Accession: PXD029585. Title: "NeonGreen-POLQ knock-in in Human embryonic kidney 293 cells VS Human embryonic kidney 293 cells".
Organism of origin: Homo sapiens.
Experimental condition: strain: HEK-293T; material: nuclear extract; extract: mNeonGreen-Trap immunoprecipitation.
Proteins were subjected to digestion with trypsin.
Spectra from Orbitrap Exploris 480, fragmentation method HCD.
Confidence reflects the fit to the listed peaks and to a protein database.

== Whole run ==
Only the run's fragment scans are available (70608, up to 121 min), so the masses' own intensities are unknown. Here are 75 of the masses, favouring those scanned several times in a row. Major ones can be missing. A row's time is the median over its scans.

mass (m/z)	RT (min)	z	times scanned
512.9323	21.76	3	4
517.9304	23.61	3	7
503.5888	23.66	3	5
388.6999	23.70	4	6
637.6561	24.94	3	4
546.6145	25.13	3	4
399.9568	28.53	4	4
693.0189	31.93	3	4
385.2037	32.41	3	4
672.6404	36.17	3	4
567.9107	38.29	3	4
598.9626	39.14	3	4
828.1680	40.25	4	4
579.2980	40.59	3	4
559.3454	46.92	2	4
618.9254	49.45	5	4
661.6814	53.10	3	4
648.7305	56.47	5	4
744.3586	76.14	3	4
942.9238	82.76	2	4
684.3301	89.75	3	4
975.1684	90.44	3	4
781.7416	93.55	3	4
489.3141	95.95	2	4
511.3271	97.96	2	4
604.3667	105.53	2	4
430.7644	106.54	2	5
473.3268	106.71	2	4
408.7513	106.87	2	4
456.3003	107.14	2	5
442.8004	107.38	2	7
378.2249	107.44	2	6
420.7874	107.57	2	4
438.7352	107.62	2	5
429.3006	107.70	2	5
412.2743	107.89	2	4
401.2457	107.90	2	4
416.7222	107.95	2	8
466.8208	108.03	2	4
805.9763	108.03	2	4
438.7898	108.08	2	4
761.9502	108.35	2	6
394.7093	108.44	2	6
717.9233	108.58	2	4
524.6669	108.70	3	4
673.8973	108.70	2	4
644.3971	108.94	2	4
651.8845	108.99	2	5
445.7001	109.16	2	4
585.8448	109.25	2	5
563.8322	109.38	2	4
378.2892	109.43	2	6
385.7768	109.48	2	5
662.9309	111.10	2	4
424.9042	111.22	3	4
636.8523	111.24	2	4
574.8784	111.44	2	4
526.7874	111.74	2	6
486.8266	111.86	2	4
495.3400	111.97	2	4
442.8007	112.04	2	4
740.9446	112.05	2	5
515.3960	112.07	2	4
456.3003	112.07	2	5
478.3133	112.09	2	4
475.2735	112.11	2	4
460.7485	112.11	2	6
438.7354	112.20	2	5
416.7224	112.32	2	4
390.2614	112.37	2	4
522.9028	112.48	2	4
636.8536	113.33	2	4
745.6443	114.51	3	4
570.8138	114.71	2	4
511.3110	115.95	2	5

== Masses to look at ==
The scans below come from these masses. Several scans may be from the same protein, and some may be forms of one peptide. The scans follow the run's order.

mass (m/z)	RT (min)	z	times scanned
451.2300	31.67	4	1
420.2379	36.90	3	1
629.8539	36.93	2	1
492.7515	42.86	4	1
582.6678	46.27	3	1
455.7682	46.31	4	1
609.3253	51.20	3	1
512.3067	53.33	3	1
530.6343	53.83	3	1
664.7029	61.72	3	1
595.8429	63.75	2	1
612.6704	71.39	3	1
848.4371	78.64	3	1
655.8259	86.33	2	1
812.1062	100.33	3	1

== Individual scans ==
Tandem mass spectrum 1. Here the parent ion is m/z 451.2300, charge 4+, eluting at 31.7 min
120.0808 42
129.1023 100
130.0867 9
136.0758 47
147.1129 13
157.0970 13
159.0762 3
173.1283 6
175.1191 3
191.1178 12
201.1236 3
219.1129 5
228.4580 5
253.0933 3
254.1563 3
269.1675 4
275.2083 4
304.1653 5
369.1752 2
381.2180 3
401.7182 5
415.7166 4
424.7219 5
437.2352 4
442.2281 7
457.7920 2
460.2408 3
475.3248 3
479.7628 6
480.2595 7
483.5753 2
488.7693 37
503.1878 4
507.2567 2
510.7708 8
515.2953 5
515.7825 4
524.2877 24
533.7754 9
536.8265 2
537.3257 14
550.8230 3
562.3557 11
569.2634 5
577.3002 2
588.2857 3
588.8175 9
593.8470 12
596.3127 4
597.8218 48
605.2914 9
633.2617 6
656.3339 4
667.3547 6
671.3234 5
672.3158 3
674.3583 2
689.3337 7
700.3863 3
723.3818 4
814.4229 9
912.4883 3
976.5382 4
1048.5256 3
Fragment assignments: 147.1129 -> y1+ +K; 537.3257 -> y4+ +PHR; 269.1675 -> y4++; 700.3863 -> y5+ +Y; 503.1878 -> b4+; 129.1023 -> y1-H2O+; 130.0867 -> y1-NH3+; 136.0758 -> immonium Y
Top candidate: SYHDLSQASLYPHRK [probable]
Source protein: Tyrosine-protein phosphatase non-receptor type 13 (PTPN13, Q12923)

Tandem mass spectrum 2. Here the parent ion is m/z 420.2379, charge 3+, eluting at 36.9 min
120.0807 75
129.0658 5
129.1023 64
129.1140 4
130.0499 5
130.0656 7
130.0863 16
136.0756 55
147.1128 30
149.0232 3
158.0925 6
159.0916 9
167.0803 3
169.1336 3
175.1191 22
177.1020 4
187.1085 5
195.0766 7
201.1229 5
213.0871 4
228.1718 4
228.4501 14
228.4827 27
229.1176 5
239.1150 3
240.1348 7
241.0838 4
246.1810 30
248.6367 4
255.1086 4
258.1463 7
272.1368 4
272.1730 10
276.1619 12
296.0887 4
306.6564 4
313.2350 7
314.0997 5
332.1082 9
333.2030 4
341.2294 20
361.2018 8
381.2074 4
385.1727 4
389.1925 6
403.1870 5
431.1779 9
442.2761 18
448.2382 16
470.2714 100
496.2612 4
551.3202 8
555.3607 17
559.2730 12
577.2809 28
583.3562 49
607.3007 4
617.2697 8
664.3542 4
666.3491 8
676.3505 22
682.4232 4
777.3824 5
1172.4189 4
Fragment assignments: 147.1128 -> y1+ +K; 246.1810 -> y2+ +V; 448.2382 -> y4+ +SD; 577.2809 -> y5+ +E; 676.3505 -> y6+ +V; 341.2294 -> b3+ +RAI; 470.2714 -> b4+ +E; 583.3562 -> b5+ +I; 682.4232 -> b6+ +V; 129.1023 -> y1-H2O+; 130.0863 -> y1-NH3+; 228.1718 -> y2-H2O+; 559.2730 -> y5-H2O+; 333.2030 -> b6-NH3++; 129.1140 -> a1+; 313.2350 -> a3+; 442.2761 -> a4+; 555.3607 -> a5+; 201.1229 -> internal-VE-CO; 229.1176 -> internal-VE; 314.0997 -> internal-ESD-H2O; 332.1082 -> internal-ESD; 431.1779 -> internal-VESD
Top candidate: RAIEIVESDVK [confident]
Source protein: Cell division control protein 6 homolog (CDC6, Q99741)

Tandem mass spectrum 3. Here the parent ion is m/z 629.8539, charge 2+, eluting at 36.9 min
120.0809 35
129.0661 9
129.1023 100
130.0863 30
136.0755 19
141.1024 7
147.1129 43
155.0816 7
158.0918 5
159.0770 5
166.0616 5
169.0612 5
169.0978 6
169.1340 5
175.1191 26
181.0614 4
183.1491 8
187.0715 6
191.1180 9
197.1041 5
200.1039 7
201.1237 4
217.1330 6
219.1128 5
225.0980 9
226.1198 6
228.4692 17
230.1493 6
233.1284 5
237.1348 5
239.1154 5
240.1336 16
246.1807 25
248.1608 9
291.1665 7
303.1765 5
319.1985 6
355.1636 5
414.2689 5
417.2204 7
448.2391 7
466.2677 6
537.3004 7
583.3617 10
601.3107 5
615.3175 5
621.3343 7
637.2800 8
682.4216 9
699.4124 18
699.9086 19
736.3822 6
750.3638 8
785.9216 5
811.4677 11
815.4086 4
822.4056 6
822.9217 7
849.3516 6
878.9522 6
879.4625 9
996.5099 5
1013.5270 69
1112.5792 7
Same neutral mass as scan 2, in a different charge state and at about the same time. The peaks in common include that scan's b5+, b6+, y1+, y2+ and y4+.
Fragment assignments: 147.1129 -> y1+ +K; 246.1807 -> y2+ +V; 448.2391 -> y4+ +SD; 583.3617 -> b5+; 682.4216 -> b6+ +V; 811.4677 -> b7+ +E; 1013.5270 -> b9+ +SD; 129.1023 -> y1-H2O+; 130.0863 -> y1-NH3+; 996.5099 -> b9-NH3+; 621.3343 -> parent-NH3++
Top candidate: RAIEIVESDVK [confident]
Source protein: Cell division control protein 6 homolog (CDC6, Q99741)

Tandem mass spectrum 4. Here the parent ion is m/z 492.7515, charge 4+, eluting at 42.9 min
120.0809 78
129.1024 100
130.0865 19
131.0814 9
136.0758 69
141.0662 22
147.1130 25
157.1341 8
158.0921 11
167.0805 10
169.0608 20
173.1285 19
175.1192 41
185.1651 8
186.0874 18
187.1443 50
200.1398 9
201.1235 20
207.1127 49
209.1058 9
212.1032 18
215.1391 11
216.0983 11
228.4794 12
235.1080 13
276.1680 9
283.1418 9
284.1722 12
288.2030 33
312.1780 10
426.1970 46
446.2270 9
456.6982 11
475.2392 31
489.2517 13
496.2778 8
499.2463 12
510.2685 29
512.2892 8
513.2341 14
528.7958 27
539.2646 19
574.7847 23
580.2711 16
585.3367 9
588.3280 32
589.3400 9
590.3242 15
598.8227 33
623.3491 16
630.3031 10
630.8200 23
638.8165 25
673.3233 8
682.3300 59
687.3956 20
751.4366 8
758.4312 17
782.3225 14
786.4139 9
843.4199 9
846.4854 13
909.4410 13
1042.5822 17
Fragment assignments: 175.1192 -> y1+ +R; 312.1780 -> y2+ +H; 475.2392 -> y3+ +Y; 588.3280 -> y4+ +L; 687.3956 -> y5+ +V; 758.4312 -> y6+ +A; 1042.5822 -> y9+ +GNL; 590.3242 -> y10++ +H; 786.4139 -> y14++; 843.4199 -> y15++ +N; 186.0874 -> b2+ +AN; 283.1418 -> b3+ +P; 539.2646 -> b6+ +NAA; 169.0608 -> b2-NH3+; 682.3300 -> b14-NH3++; 158.0921 -> a2+; 136.0758 -> immonium Y
Top candidate: ANPNAASYHGNLAVLYHR [confident]
Source protein: Protein O-mannosyl-transferase TMTC4 (TMTC4, Q5T4D3)

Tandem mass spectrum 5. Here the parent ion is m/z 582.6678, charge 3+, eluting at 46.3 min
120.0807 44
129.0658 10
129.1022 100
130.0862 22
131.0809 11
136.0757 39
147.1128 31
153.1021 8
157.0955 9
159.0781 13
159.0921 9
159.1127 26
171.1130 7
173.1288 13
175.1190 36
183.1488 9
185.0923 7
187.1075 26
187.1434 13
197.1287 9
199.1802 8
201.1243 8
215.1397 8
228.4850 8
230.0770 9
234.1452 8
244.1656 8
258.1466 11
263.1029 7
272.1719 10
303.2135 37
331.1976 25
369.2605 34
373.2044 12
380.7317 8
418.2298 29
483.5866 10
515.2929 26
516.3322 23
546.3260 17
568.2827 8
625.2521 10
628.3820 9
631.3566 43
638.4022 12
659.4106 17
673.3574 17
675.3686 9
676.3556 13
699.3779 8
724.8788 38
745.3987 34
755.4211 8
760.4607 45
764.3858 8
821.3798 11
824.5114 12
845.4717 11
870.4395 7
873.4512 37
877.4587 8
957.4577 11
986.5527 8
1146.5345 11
Fragment assignments: 147.1128 -> y1+ +K; 234.1452 -> y2+ +S; 331.1976 -> y3+ +P; 418.2298 -> y4+ +S; 546.3260 -> y5+ +K; 659.4106 -> y6+ +I; 760.4607 -> y7+ +T; 380.7317 -> y7++; 369.2605 -> b3+ +RLV; 516.3322 -> b4+ +F; 631.3566 -> b5+ +D; 745.3987 -> b6+ +N; 373.2044 -> b6++; 873.4512 -> b7+ +Q; 986.5527 -> b8+ +L; 129.1022 -> y1-H2O+; 130.0862 -> y1-NH3+; 157.0955 -> y3-H2O++; 120.0807 -> immonium F
Top candidate: RLVFDNQLTIKSPSK [confident]
Source protein: Cell division control protein 6 homolog (CDC6, Q99741)

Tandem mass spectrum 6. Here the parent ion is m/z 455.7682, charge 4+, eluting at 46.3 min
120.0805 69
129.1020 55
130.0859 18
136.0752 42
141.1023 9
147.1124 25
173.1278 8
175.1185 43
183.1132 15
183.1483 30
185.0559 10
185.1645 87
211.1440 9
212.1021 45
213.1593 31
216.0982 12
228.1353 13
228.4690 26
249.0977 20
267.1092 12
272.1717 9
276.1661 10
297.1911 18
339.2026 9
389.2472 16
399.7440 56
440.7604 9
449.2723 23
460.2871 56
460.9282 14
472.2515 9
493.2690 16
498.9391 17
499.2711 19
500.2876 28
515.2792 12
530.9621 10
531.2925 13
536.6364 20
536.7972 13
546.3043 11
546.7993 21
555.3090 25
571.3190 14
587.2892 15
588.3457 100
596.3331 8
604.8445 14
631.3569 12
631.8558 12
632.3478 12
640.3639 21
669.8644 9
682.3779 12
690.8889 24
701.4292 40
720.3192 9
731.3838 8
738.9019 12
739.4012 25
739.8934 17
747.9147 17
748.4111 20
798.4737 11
Fragment assignments: 175.1185 -> y1+ +R; 531.2925 -> y4+ +ARE; 449.2723 -> y7++ +RLP; 555.3090 -> y9++ +PD; 604.8445 -> y10++ +V; 640.3639 -> y11++ +A; 690.8889 -> y12++ +T; 460.9282 -> y12+++; 747.9147 -> y13++ +N; 498.9391 -> y13+++; 536.6364 -> y14+++ +L; 213.1593 -> b2+ +LV; 440.7604 -> y7-NH3++; 546.3043 -> y9-H2O++; 546.7993 -> y9-NH3++; 596.3331 -> y10-NH3++; 631.3569 -> y11-H2O++; 631.8558 -> y11-NH3++; 682.3779 -> y12-NH3++; 738.9019 -> y13-H2O++; 739.4012 -> y13-NH3++; 588.3457 -> b11-NH3++; 185.1645 -> a2+; 183.1483 -> internal-LP-CO; 211.1440 -> internal-LP; 216.0982 -> internal-NT; 228.1353 -> internal-LN; 499.2711 -> y13+++ isotope; 748.4111 -> y13++ isotope
Top candidate: LVLNTAVPDRLPARER [confident]
Source protein: Cell division control protein 6 homolog (CDC6, Q99741)

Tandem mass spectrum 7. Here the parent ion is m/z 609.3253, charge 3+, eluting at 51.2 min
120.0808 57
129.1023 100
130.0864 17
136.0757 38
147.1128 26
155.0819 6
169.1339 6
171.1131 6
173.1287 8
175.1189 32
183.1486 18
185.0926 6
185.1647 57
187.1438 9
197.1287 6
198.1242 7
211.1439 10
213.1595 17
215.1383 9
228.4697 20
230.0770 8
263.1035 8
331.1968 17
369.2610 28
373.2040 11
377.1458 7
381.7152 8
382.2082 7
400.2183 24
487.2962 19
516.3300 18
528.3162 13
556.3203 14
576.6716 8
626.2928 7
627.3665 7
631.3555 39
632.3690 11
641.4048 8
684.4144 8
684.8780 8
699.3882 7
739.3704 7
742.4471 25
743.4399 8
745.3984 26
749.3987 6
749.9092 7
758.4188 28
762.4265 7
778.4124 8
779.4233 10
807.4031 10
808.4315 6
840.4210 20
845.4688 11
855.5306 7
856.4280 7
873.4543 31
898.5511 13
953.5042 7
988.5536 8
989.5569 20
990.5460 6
Against scan 5, the neutral mass is about 79.97 Da heavier. Recurring here: that scan's b3+, b4+, b5+, b6+, b6++, b7+, y1+ and y3+. Moved by the same mass: scan 5's y5+ to 626.2928, y6+ to 739.3704, y7+ to 840.4210.
Fragment assignments: 147.1128 -> y1+ +K; 331.1968 -> y3+ +PS; 626.2928 -> y5+ +KS(+79.97); 739.3704 -> y6+ +I; 840.4210 -> y7+ +T; 953.5042 -> y8+ +L; 369.2610 -> b3+ +RLV; 516.3300 -> b4+ +F; 631.3555 -> b5+ +D; 745.3984 -> b6+ +N; 373.2040 -> b6++; 873.4543 -> b7+ +Q; 129.1023 -> y1-H2O+; 130.0864 -> y1-NH3+; 400.2183 -> y4-H3PO4+; 528.3162 -> y5-H3PO4+; 742.4471 -> y7-H3PO4+; 855.5306 -> y8-H3PO4+; 856.4280 -> b7-NH3+; 185.0926 -> internal-PS; 185.1647 -> internal-LV-CO; 187.1438 -> internal-LT-CO; 197.1287 -> internal-LT-H2O; 213.1595 -> internal-LV; 215.1383 -> internal-LT; 230.0770 -> internal-DN; 263.1035 -> internal-FD; 377.1458 -> internal-FDN; 120.0808 -> immonium F
Top candidate: RLVFDNQLTIKS(+79.97)PSK [confident]
Source protein: Cell division control protein 6 homolog (CDC6, Q99741)

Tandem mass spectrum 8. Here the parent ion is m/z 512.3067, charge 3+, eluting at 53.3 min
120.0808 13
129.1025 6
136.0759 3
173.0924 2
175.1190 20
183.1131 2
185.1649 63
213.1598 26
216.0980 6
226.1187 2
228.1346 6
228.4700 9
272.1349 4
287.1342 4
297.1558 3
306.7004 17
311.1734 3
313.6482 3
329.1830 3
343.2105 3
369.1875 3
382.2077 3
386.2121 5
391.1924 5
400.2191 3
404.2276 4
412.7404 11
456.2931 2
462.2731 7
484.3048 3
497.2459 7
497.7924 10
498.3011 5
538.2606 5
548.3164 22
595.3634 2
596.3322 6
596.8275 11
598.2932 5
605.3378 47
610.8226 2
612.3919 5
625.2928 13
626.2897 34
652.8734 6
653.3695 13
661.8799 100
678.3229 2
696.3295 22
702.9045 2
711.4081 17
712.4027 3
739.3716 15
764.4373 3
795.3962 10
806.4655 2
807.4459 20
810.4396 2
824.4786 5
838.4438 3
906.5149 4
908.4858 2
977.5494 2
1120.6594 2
Compared with scan 6, this peptide measures about 285.15 Da lighter. The peaks in common include that scan's b2+ and y1+. Shifted by that mass, divided by the ion's charge: that scan's y7++ to 306.7004 (y5++ here), y9++ to 412.7404 (y7++ here), y10++ to 462.2731 (y8++ here), y11++ to 497.7924 (y9++ here), y12++ to 548.3164 (y10++ here).
Fragment assignments: 175.1190 -> y1+ +R; 343.2105 -> y3+ +PA; 456.2931 -> y4+ +L; 612.3919 -> y5+ +R; 306.7004 -> y5++; 824.4786 -> y7+ +PD; 412.7404 -> y7++; 462.2731 -> y8++ +V; 497.7924 -> y9++ +A; 548.3164 -> y10++ +T; 605.3378 -> y11++ +N; 661.8799 -> y12++ +L; 711.4081 -> y13++ +V; 213.1598 -> b2+ +LV; 595.3634 -> y5-NH3+; 806.4655 -> y7-H2O+; 807.4459 -> y7-NH3+; 404.2276 -> y7-NH3++; 906.5149 -> y8-NH3+; 977.5494 -> y9-NH3+; 596.3322 -> y11-H2O++; 596.8275 -> y11-NH3++; 652.8734 -> y12-H2O++; 653.3695 -> y12-NH3++; 702.9045 -> y13-NH3++; 185.1649 -> a2+; 173.0924 -> internal-TA; 216.0980 -> internal-NT; 228.1346 -> internal-LN; 272.1349 -> internal-DR; 287.1342 -> internal-NTA; 311.1734 -> internal-LNT-H2O; 329.1830 -> internal-LNT; 369.1875 -> internal-PDR; 400.2191 -> internal-LNTA
Top candidate: LVLNTAVPDRLPAR [confident]
Source protein: Cell division control protein 6 homolog (CDC6, Q99741)

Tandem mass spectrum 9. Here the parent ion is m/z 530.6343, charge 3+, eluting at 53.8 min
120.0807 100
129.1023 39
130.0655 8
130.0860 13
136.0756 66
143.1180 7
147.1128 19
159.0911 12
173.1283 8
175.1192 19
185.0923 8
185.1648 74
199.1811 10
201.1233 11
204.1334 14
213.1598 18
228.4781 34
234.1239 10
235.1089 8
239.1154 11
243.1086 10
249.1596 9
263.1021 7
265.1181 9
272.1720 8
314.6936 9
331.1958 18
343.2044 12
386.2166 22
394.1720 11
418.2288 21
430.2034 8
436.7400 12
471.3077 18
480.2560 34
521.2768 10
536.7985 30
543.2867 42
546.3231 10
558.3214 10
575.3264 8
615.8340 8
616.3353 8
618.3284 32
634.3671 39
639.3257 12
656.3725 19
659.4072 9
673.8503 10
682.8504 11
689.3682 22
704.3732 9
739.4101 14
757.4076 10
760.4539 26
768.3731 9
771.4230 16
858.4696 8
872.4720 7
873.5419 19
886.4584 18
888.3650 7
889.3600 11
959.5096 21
Against scan 5, this peptide measures about 156.10 Da lighter. Recurring here: that scan's y1+, y3+, y4+, y5+, y6+ and y7+. Shifted by that mass: scan 5's b3+ to 213.1598 (b2+ here).
Fragment assignments: 147.1128 -> y1+ +K; 331.1958 -> y3+ +PS; 418.2288 -> y4+ +S; 546.3231 -> y5+ +K; 659.4072 -> y6+ +I; 760.4539 -> y7+ +T; 873.5419 -> y8+ +L; 558.3214 -> y10++ +NQ; 615.8340 -> y11++ +D; 689.3682 -> y12++ +F; 213.1598 -> b2+ +LV; 129.1023 -> y1-H2O+; 130.0860 -> y1-NH3+; 185.1648 -> a2+; 120.0807 -> immonium F; 616.3353 -> y11++ isotope
Top candidate: LVFDNQLTIKSPSK [confident]
Source protein: Cell division control protein 6 homolog (CDC6, Q99741)
Probable second peptide in the scan: LSRADLTEYLSTHYKAPR (4+, m/z 531.03): 175.1192 -> y1+; 201.1233 -> b2+; 272.1720 -> y2+; 543.2867 -> b5+; 634.3671 -> y5+; 656.3725 -> b6+; 771.4230 -> y6+; 872.4720 -> y7+; 886.4584 -> b8+; 959.5096 -> y8+

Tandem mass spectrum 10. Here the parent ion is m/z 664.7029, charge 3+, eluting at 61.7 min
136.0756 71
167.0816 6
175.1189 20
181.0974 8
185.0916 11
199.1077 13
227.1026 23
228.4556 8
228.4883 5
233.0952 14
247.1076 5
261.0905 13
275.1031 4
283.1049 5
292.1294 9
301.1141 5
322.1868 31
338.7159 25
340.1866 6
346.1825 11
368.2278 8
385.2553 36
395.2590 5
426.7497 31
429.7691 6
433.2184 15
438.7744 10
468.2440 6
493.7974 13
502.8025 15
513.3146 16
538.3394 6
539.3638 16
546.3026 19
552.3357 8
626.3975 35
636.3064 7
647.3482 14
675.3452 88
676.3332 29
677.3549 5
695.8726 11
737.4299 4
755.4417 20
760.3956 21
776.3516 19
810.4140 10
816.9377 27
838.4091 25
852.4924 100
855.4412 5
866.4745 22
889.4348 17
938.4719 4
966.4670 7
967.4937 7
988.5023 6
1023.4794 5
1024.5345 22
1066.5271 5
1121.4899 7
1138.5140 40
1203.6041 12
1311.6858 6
Fragment assignments: 175.1189 -> y1+ +R; 346.1825 -> y3+ +GN; 776.3516 -> y7+; 889.4348 -> y8+ +I; 988.5023 -> y9+ +V; 1203.6041 -> y11+ +SQ; 539.3638 -> b5+; 338.7159 -> b6++ +H; 395.2590 -> b7++ +I; 438.7744 -> b8++ +S; 502.8025 -> b9++ +Q; 552.3357 -> b10++ +V; 429.7691 -> b8-H2O++; 493.7974 -> b9-H2O++
Top candidate: RVGLIHISQVISEVDGNR [confident]
Source protein: Cell division control protein 6 homolog (CDC6, Q99741)
Probable second peptide in the scan: RFEIEYQGDPELQPIR (3+, m/z 664.01): 385.2553 -> y3+; 433.2184 -> b3+; 513.3146 -> y4+; 546.3026 -> b4+; 626.3975 -> y5+; 675.3452 -> b5+; 755.4417 -> y6+; 838.4091 -> b6+; 852.4924 -> y7+; 966.4670 -> b7+; 1024.5345 -> y9+; 1138.5140 -> b9+

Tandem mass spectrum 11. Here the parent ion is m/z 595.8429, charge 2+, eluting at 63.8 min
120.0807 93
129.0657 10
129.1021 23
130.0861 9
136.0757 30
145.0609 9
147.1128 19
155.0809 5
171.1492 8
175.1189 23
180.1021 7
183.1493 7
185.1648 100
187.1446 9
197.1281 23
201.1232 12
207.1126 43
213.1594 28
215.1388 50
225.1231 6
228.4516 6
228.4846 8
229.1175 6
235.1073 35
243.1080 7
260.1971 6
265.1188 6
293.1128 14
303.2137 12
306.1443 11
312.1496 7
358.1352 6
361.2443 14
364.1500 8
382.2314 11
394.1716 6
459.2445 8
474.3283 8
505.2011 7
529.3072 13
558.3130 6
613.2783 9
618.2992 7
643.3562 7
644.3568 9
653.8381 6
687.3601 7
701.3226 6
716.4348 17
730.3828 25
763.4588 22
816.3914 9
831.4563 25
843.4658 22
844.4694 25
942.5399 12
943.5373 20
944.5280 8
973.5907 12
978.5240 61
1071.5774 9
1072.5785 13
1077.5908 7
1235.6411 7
Against scan 9, the neutral mass is about 399.21 Da lighter. The peaks in common include scan 9's b2+ and y1+. Shifted by that mass: scan 9's y6+ to 260.1971 (y2+ here), y7+ to 361.2443 (y3+ here), y8+ to 474.3283 (y4+ here).
Fragment assignments: 147.1128 -> y1+ +K; 260.1971 -> y2+ +I; 361.2443 -> y3+ +T; 474.3283 -> y4+ +L; 716.4348 -> y6+ +NQ; 831.4563 -> y7+ +D; 978.5240 -> y8+ +F; 1077.5908 -> y9+ +V; 213.1594 -> b2+ +LV; 129.1021 -> y1-H2O+; 130.0861 -> y1-NH3+; 185.1648 -> a2+; 358.1352 -> internal-DNQ; 505.2011 -> internal-FDNQ; 120.0807 -> immonium F
Top candidate: LVFDNQLTIK [confident]
Source protein: Cell division control protein 6 homolog (CDC6, Q99741)
Probable second peptide in the scan: EISFAYEVLSNPEKR (3+, m/z 594.64): 175.1189 -> y1+; 303.2137 -> y2+; 529.3072 -> y4+; 643.3562 -> y5+; 730.3828 -> y6+; 843.4658 -> y7+; 942.5399 -> y8+; 1071.5774 -> y9+

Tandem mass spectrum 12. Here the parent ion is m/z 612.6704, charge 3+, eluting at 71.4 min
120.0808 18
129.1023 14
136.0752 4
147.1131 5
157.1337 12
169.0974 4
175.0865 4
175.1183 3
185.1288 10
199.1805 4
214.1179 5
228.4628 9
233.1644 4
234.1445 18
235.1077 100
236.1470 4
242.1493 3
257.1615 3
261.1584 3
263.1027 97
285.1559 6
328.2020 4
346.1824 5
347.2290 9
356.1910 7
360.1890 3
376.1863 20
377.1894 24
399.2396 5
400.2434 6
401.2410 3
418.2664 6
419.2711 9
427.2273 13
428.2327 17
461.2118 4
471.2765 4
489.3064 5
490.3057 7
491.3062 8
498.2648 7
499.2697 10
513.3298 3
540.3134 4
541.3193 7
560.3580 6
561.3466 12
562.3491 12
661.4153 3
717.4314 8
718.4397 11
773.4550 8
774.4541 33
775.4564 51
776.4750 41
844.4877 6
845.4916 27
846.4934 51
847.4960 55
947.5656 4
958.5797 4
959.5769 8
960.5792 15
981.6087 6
Fragment assignments: 175.1183 -> y1+ +R; 346.1824 -> y3+ +GN; 461.2118 -> y4+ +D; 947.5656 -> b9+; 129.1023 -> a2+
Top candidate: VGLIHISQVISEVDGNR [probable]
Source protein: Cell division control protein 6 homolog (CDC6, Q99741)

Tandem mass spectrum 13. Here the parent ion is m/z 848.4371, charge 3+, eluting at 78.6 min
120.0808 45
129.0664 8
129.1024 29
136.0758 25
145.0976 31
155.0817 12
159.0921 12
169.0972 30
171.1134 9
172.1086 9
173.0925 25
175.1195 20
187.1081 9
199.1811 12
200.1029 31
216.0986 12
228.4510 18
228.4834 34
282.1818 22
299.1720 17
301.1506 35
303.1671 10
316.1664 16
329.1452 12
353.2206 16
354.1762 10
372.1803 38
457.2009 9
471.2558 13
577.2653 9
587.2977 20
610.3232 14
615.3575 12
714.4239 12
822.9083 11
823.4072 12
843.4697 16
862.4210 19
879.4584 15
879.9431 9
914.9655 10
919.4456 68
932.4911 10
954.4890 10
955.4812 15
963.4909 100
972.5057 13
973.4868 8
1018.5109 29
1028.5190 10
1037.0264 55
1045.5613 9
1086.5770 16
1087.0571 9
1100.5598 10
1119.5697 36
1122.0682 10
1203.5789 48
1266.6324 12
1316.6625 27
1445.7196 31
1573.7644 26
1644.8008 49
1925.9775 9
Fragment assignments: 615.3575 -> y6+; 714.4239 -> y7+ +V; 843.4697 -> y8+ +E; 972.5057 -> y9+ +E; 1100.5598 -> y10+ +Q; 1203.5789 -> y11+ +C; 1316.6625 -> y12+ +I; 1573.7644 -> y14+ +QE; 1644.8008 -> y15+ +A; 822.9083 -> y15++; 914.9655 -> y17++ +AI; 1925.9775 -> y18+ +P; 963.4909 -> y18++; 1037.0264 -> y19++ +F; 1122.0682 -> y21++ +AV; 173.0925 -> b2+ +TA; 301.1506 -> b3+ +Q; 471.2558 -> b5+ +AV; 129.1024 -> y1-H2O+; 187.1081 -> y2-NH3+; 955.4812 -> y9-NH3+; 1028.5190 -> y19-NH3++; 155.0817 -> b2-H2O+; 354.1762 -> b4-H2O+; 145.0976 -> a2+; 129.0664 -> internal-AG; 169.0972 -> internal-PA; 171.1134 -> internal-AV; 172.1086 -> internal-AQ-CO; 200.1029 -> internal-AQ; 282.1818 -> internal-PAI; 299.1720 -> internal-QAV; 316.1664 -> internal-FPA; 329.1452 -> internal-AQE; 353.2206 -> internal-PAIA; 610.3232 -> internal-PAIAQE; 120.0808 -> immonium F; 823.4072 -> y15++ isotope
Top candidate: TAQAVFPAIAQEICQEEVSRPAGK [confident]
Source protein: Cell division control protein 6 homolog (CDC6, Q99741)

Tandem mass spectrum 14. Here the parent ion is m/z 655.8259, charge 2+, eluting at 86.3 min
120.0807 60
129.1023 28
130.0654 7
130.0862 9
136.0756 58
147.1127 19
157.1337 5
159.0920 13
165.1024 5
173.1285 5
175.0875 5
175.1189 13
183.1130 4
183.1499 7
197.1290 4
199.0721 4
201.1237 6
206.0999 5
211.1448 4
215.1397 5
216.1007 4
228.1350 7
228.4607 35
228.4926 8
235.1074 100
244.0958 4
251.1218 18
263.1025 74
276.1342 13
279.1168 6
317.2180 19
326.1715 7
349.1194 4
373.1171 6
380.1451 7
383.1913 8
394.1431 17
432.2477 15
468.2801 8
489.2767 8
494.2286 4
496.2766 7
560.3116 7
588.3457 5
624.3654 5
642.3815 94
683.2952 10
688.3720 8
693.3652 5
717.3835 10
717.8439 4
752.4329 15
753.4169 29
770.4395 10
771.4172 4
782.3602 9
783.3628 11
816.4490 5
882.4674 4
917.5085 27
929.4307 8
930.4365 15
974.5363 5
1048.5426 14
Fragment assignments: 147.1127 -> y1+ +K; 317.2180 -> y3+ +GL; 432.2477 -> y4+ +D; 642.3815 -> y6+ +PL; 770.4395 -> y7+ +Q; 917.5085 -> y8+ +F; 1048.5426 -> y9+ +M; 263.1025 -> b2+ +DF; 394.1431 -> b3+ +M; 129.1023 -> y1-H2O+; 130.0862 -> y1-NH3+; 624.3654 -> y6-H2O+; 752.4329 -> y7-H2O+; 753.4169 -> y7-NH3+; 235.1074 -> a2+; 183.1499 -> internal-PL-CO; 211.1448 -> internal-PL; 251.1218 -> internal-FM-CO; 276.1342 -> internal-FQ; 279.1168 -> internal-FM; 326.1715 -> internal-PLD; 383.1913 -> internal-PLDG; 496.2766 -> internal-PLDGL; 120.0807 -> immonium F
Top candidate: DFMFQPLDGLK [confident]
Source protein: Disks large-associated protein 5 (DLGAP5, Q15398)

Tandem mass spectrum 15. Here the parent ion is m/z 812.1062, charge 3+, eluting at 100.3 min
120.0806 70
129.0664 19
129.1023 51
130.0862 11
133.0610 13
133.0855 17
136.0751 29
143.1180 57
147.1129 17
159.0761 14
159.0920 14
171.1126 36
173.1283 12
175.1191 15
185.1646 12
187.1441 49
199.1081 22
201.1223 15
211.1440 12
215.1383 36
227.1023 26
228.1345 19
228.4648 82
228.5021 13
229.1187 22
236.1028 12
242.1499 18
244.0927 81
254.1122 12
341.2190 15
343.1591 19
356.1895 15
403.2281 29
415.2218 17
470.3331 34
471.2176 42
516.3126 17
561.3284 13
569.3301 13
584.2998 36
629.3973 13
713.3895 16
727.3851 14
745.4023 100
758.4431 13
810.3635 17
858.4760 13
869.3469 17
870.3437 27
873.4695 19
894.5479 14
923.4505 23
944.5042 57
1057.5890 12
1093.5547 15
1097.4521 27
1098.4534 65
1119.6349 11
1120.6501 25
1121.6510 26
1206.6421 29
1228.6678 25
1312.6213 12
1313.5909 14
Fragment assignments: 147.1129 -> y1+ +K; 745.4023 -> y6+; 858.4760 -> y7+ +L; 1228.6678 -> y11+; 171.1126 -> b2+ +AV; 1093.5547 -> b10+; 1206.6421 -> b11+ +L; 129.1023 -> y1-H2O+; 130.0862 -> y1-NH3+; 201.1223 -> y2-NH3+; 143.1180 -> a2+; 120.0806 -> immonium F; 159.0920 -> immonium W
Top candidate: AVLDTDLDHILPSSVLPPFWAK [probable]
Source protein: Protein O-mannosyl-transferase TMTC4 (TMTC4, Q5T4D3)

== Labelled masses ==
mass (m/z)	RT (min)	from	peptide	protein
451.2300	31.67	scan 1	SYHDLSQASLYPHRK	PTPN13
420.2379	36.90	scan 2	RAIEIVESDVK	CDC6
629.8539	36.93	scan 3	RAIEIVESDVK	CDC6
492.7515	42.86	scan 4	ANPNAASYHGNLAVLYHR	TMTC4
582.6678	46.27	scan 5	RLVFDNQLTIKSPSK	CDC6
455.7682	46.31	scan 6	LVLNTAVPDRLPARER	CDC6
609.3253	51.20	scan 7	RLVFDNQLTIKS(+79.97)PSK	CDC6
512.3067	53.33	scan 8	LVLNTAVPDRLPAR	CDC6
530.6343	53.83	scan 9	LVFDNQLTIKSPSK	CDC6
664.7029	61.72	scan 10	RVGLIHISQVISEVDGNR	CDC6
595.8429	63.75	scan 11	LVFDNQLTIK	CDC6
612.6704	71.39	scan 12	VGLIHISQVISEVDGNR	CDC6
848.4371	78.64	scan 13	TAQAVFPAIAQEICQEEVSRPAGK	CDC6
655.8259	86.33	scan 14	DFMFQPLDGLK	DLGAP5
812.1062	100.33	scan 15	AVLDTDLDHILPSSVLPPFWAK	TMTC4

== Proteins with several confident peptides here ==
- Scans 2, 3, 5, 6, 7, 8, 9, 10, 11, 12 and 13: 9 peptides of Cell division control protein 6 homolog (CDC6, Q99741). These scans cover residues 95-109, 162-177, 238-261, 396-406 and 428-445 of its 560 residues.
- Scans 4 and 15: 2 peptides of Protein O-mannosyl-transferase TMTC4 (TMTC4, Q5T4D3). These scans cover residues 2-23 and 681-698 of its 741 residues.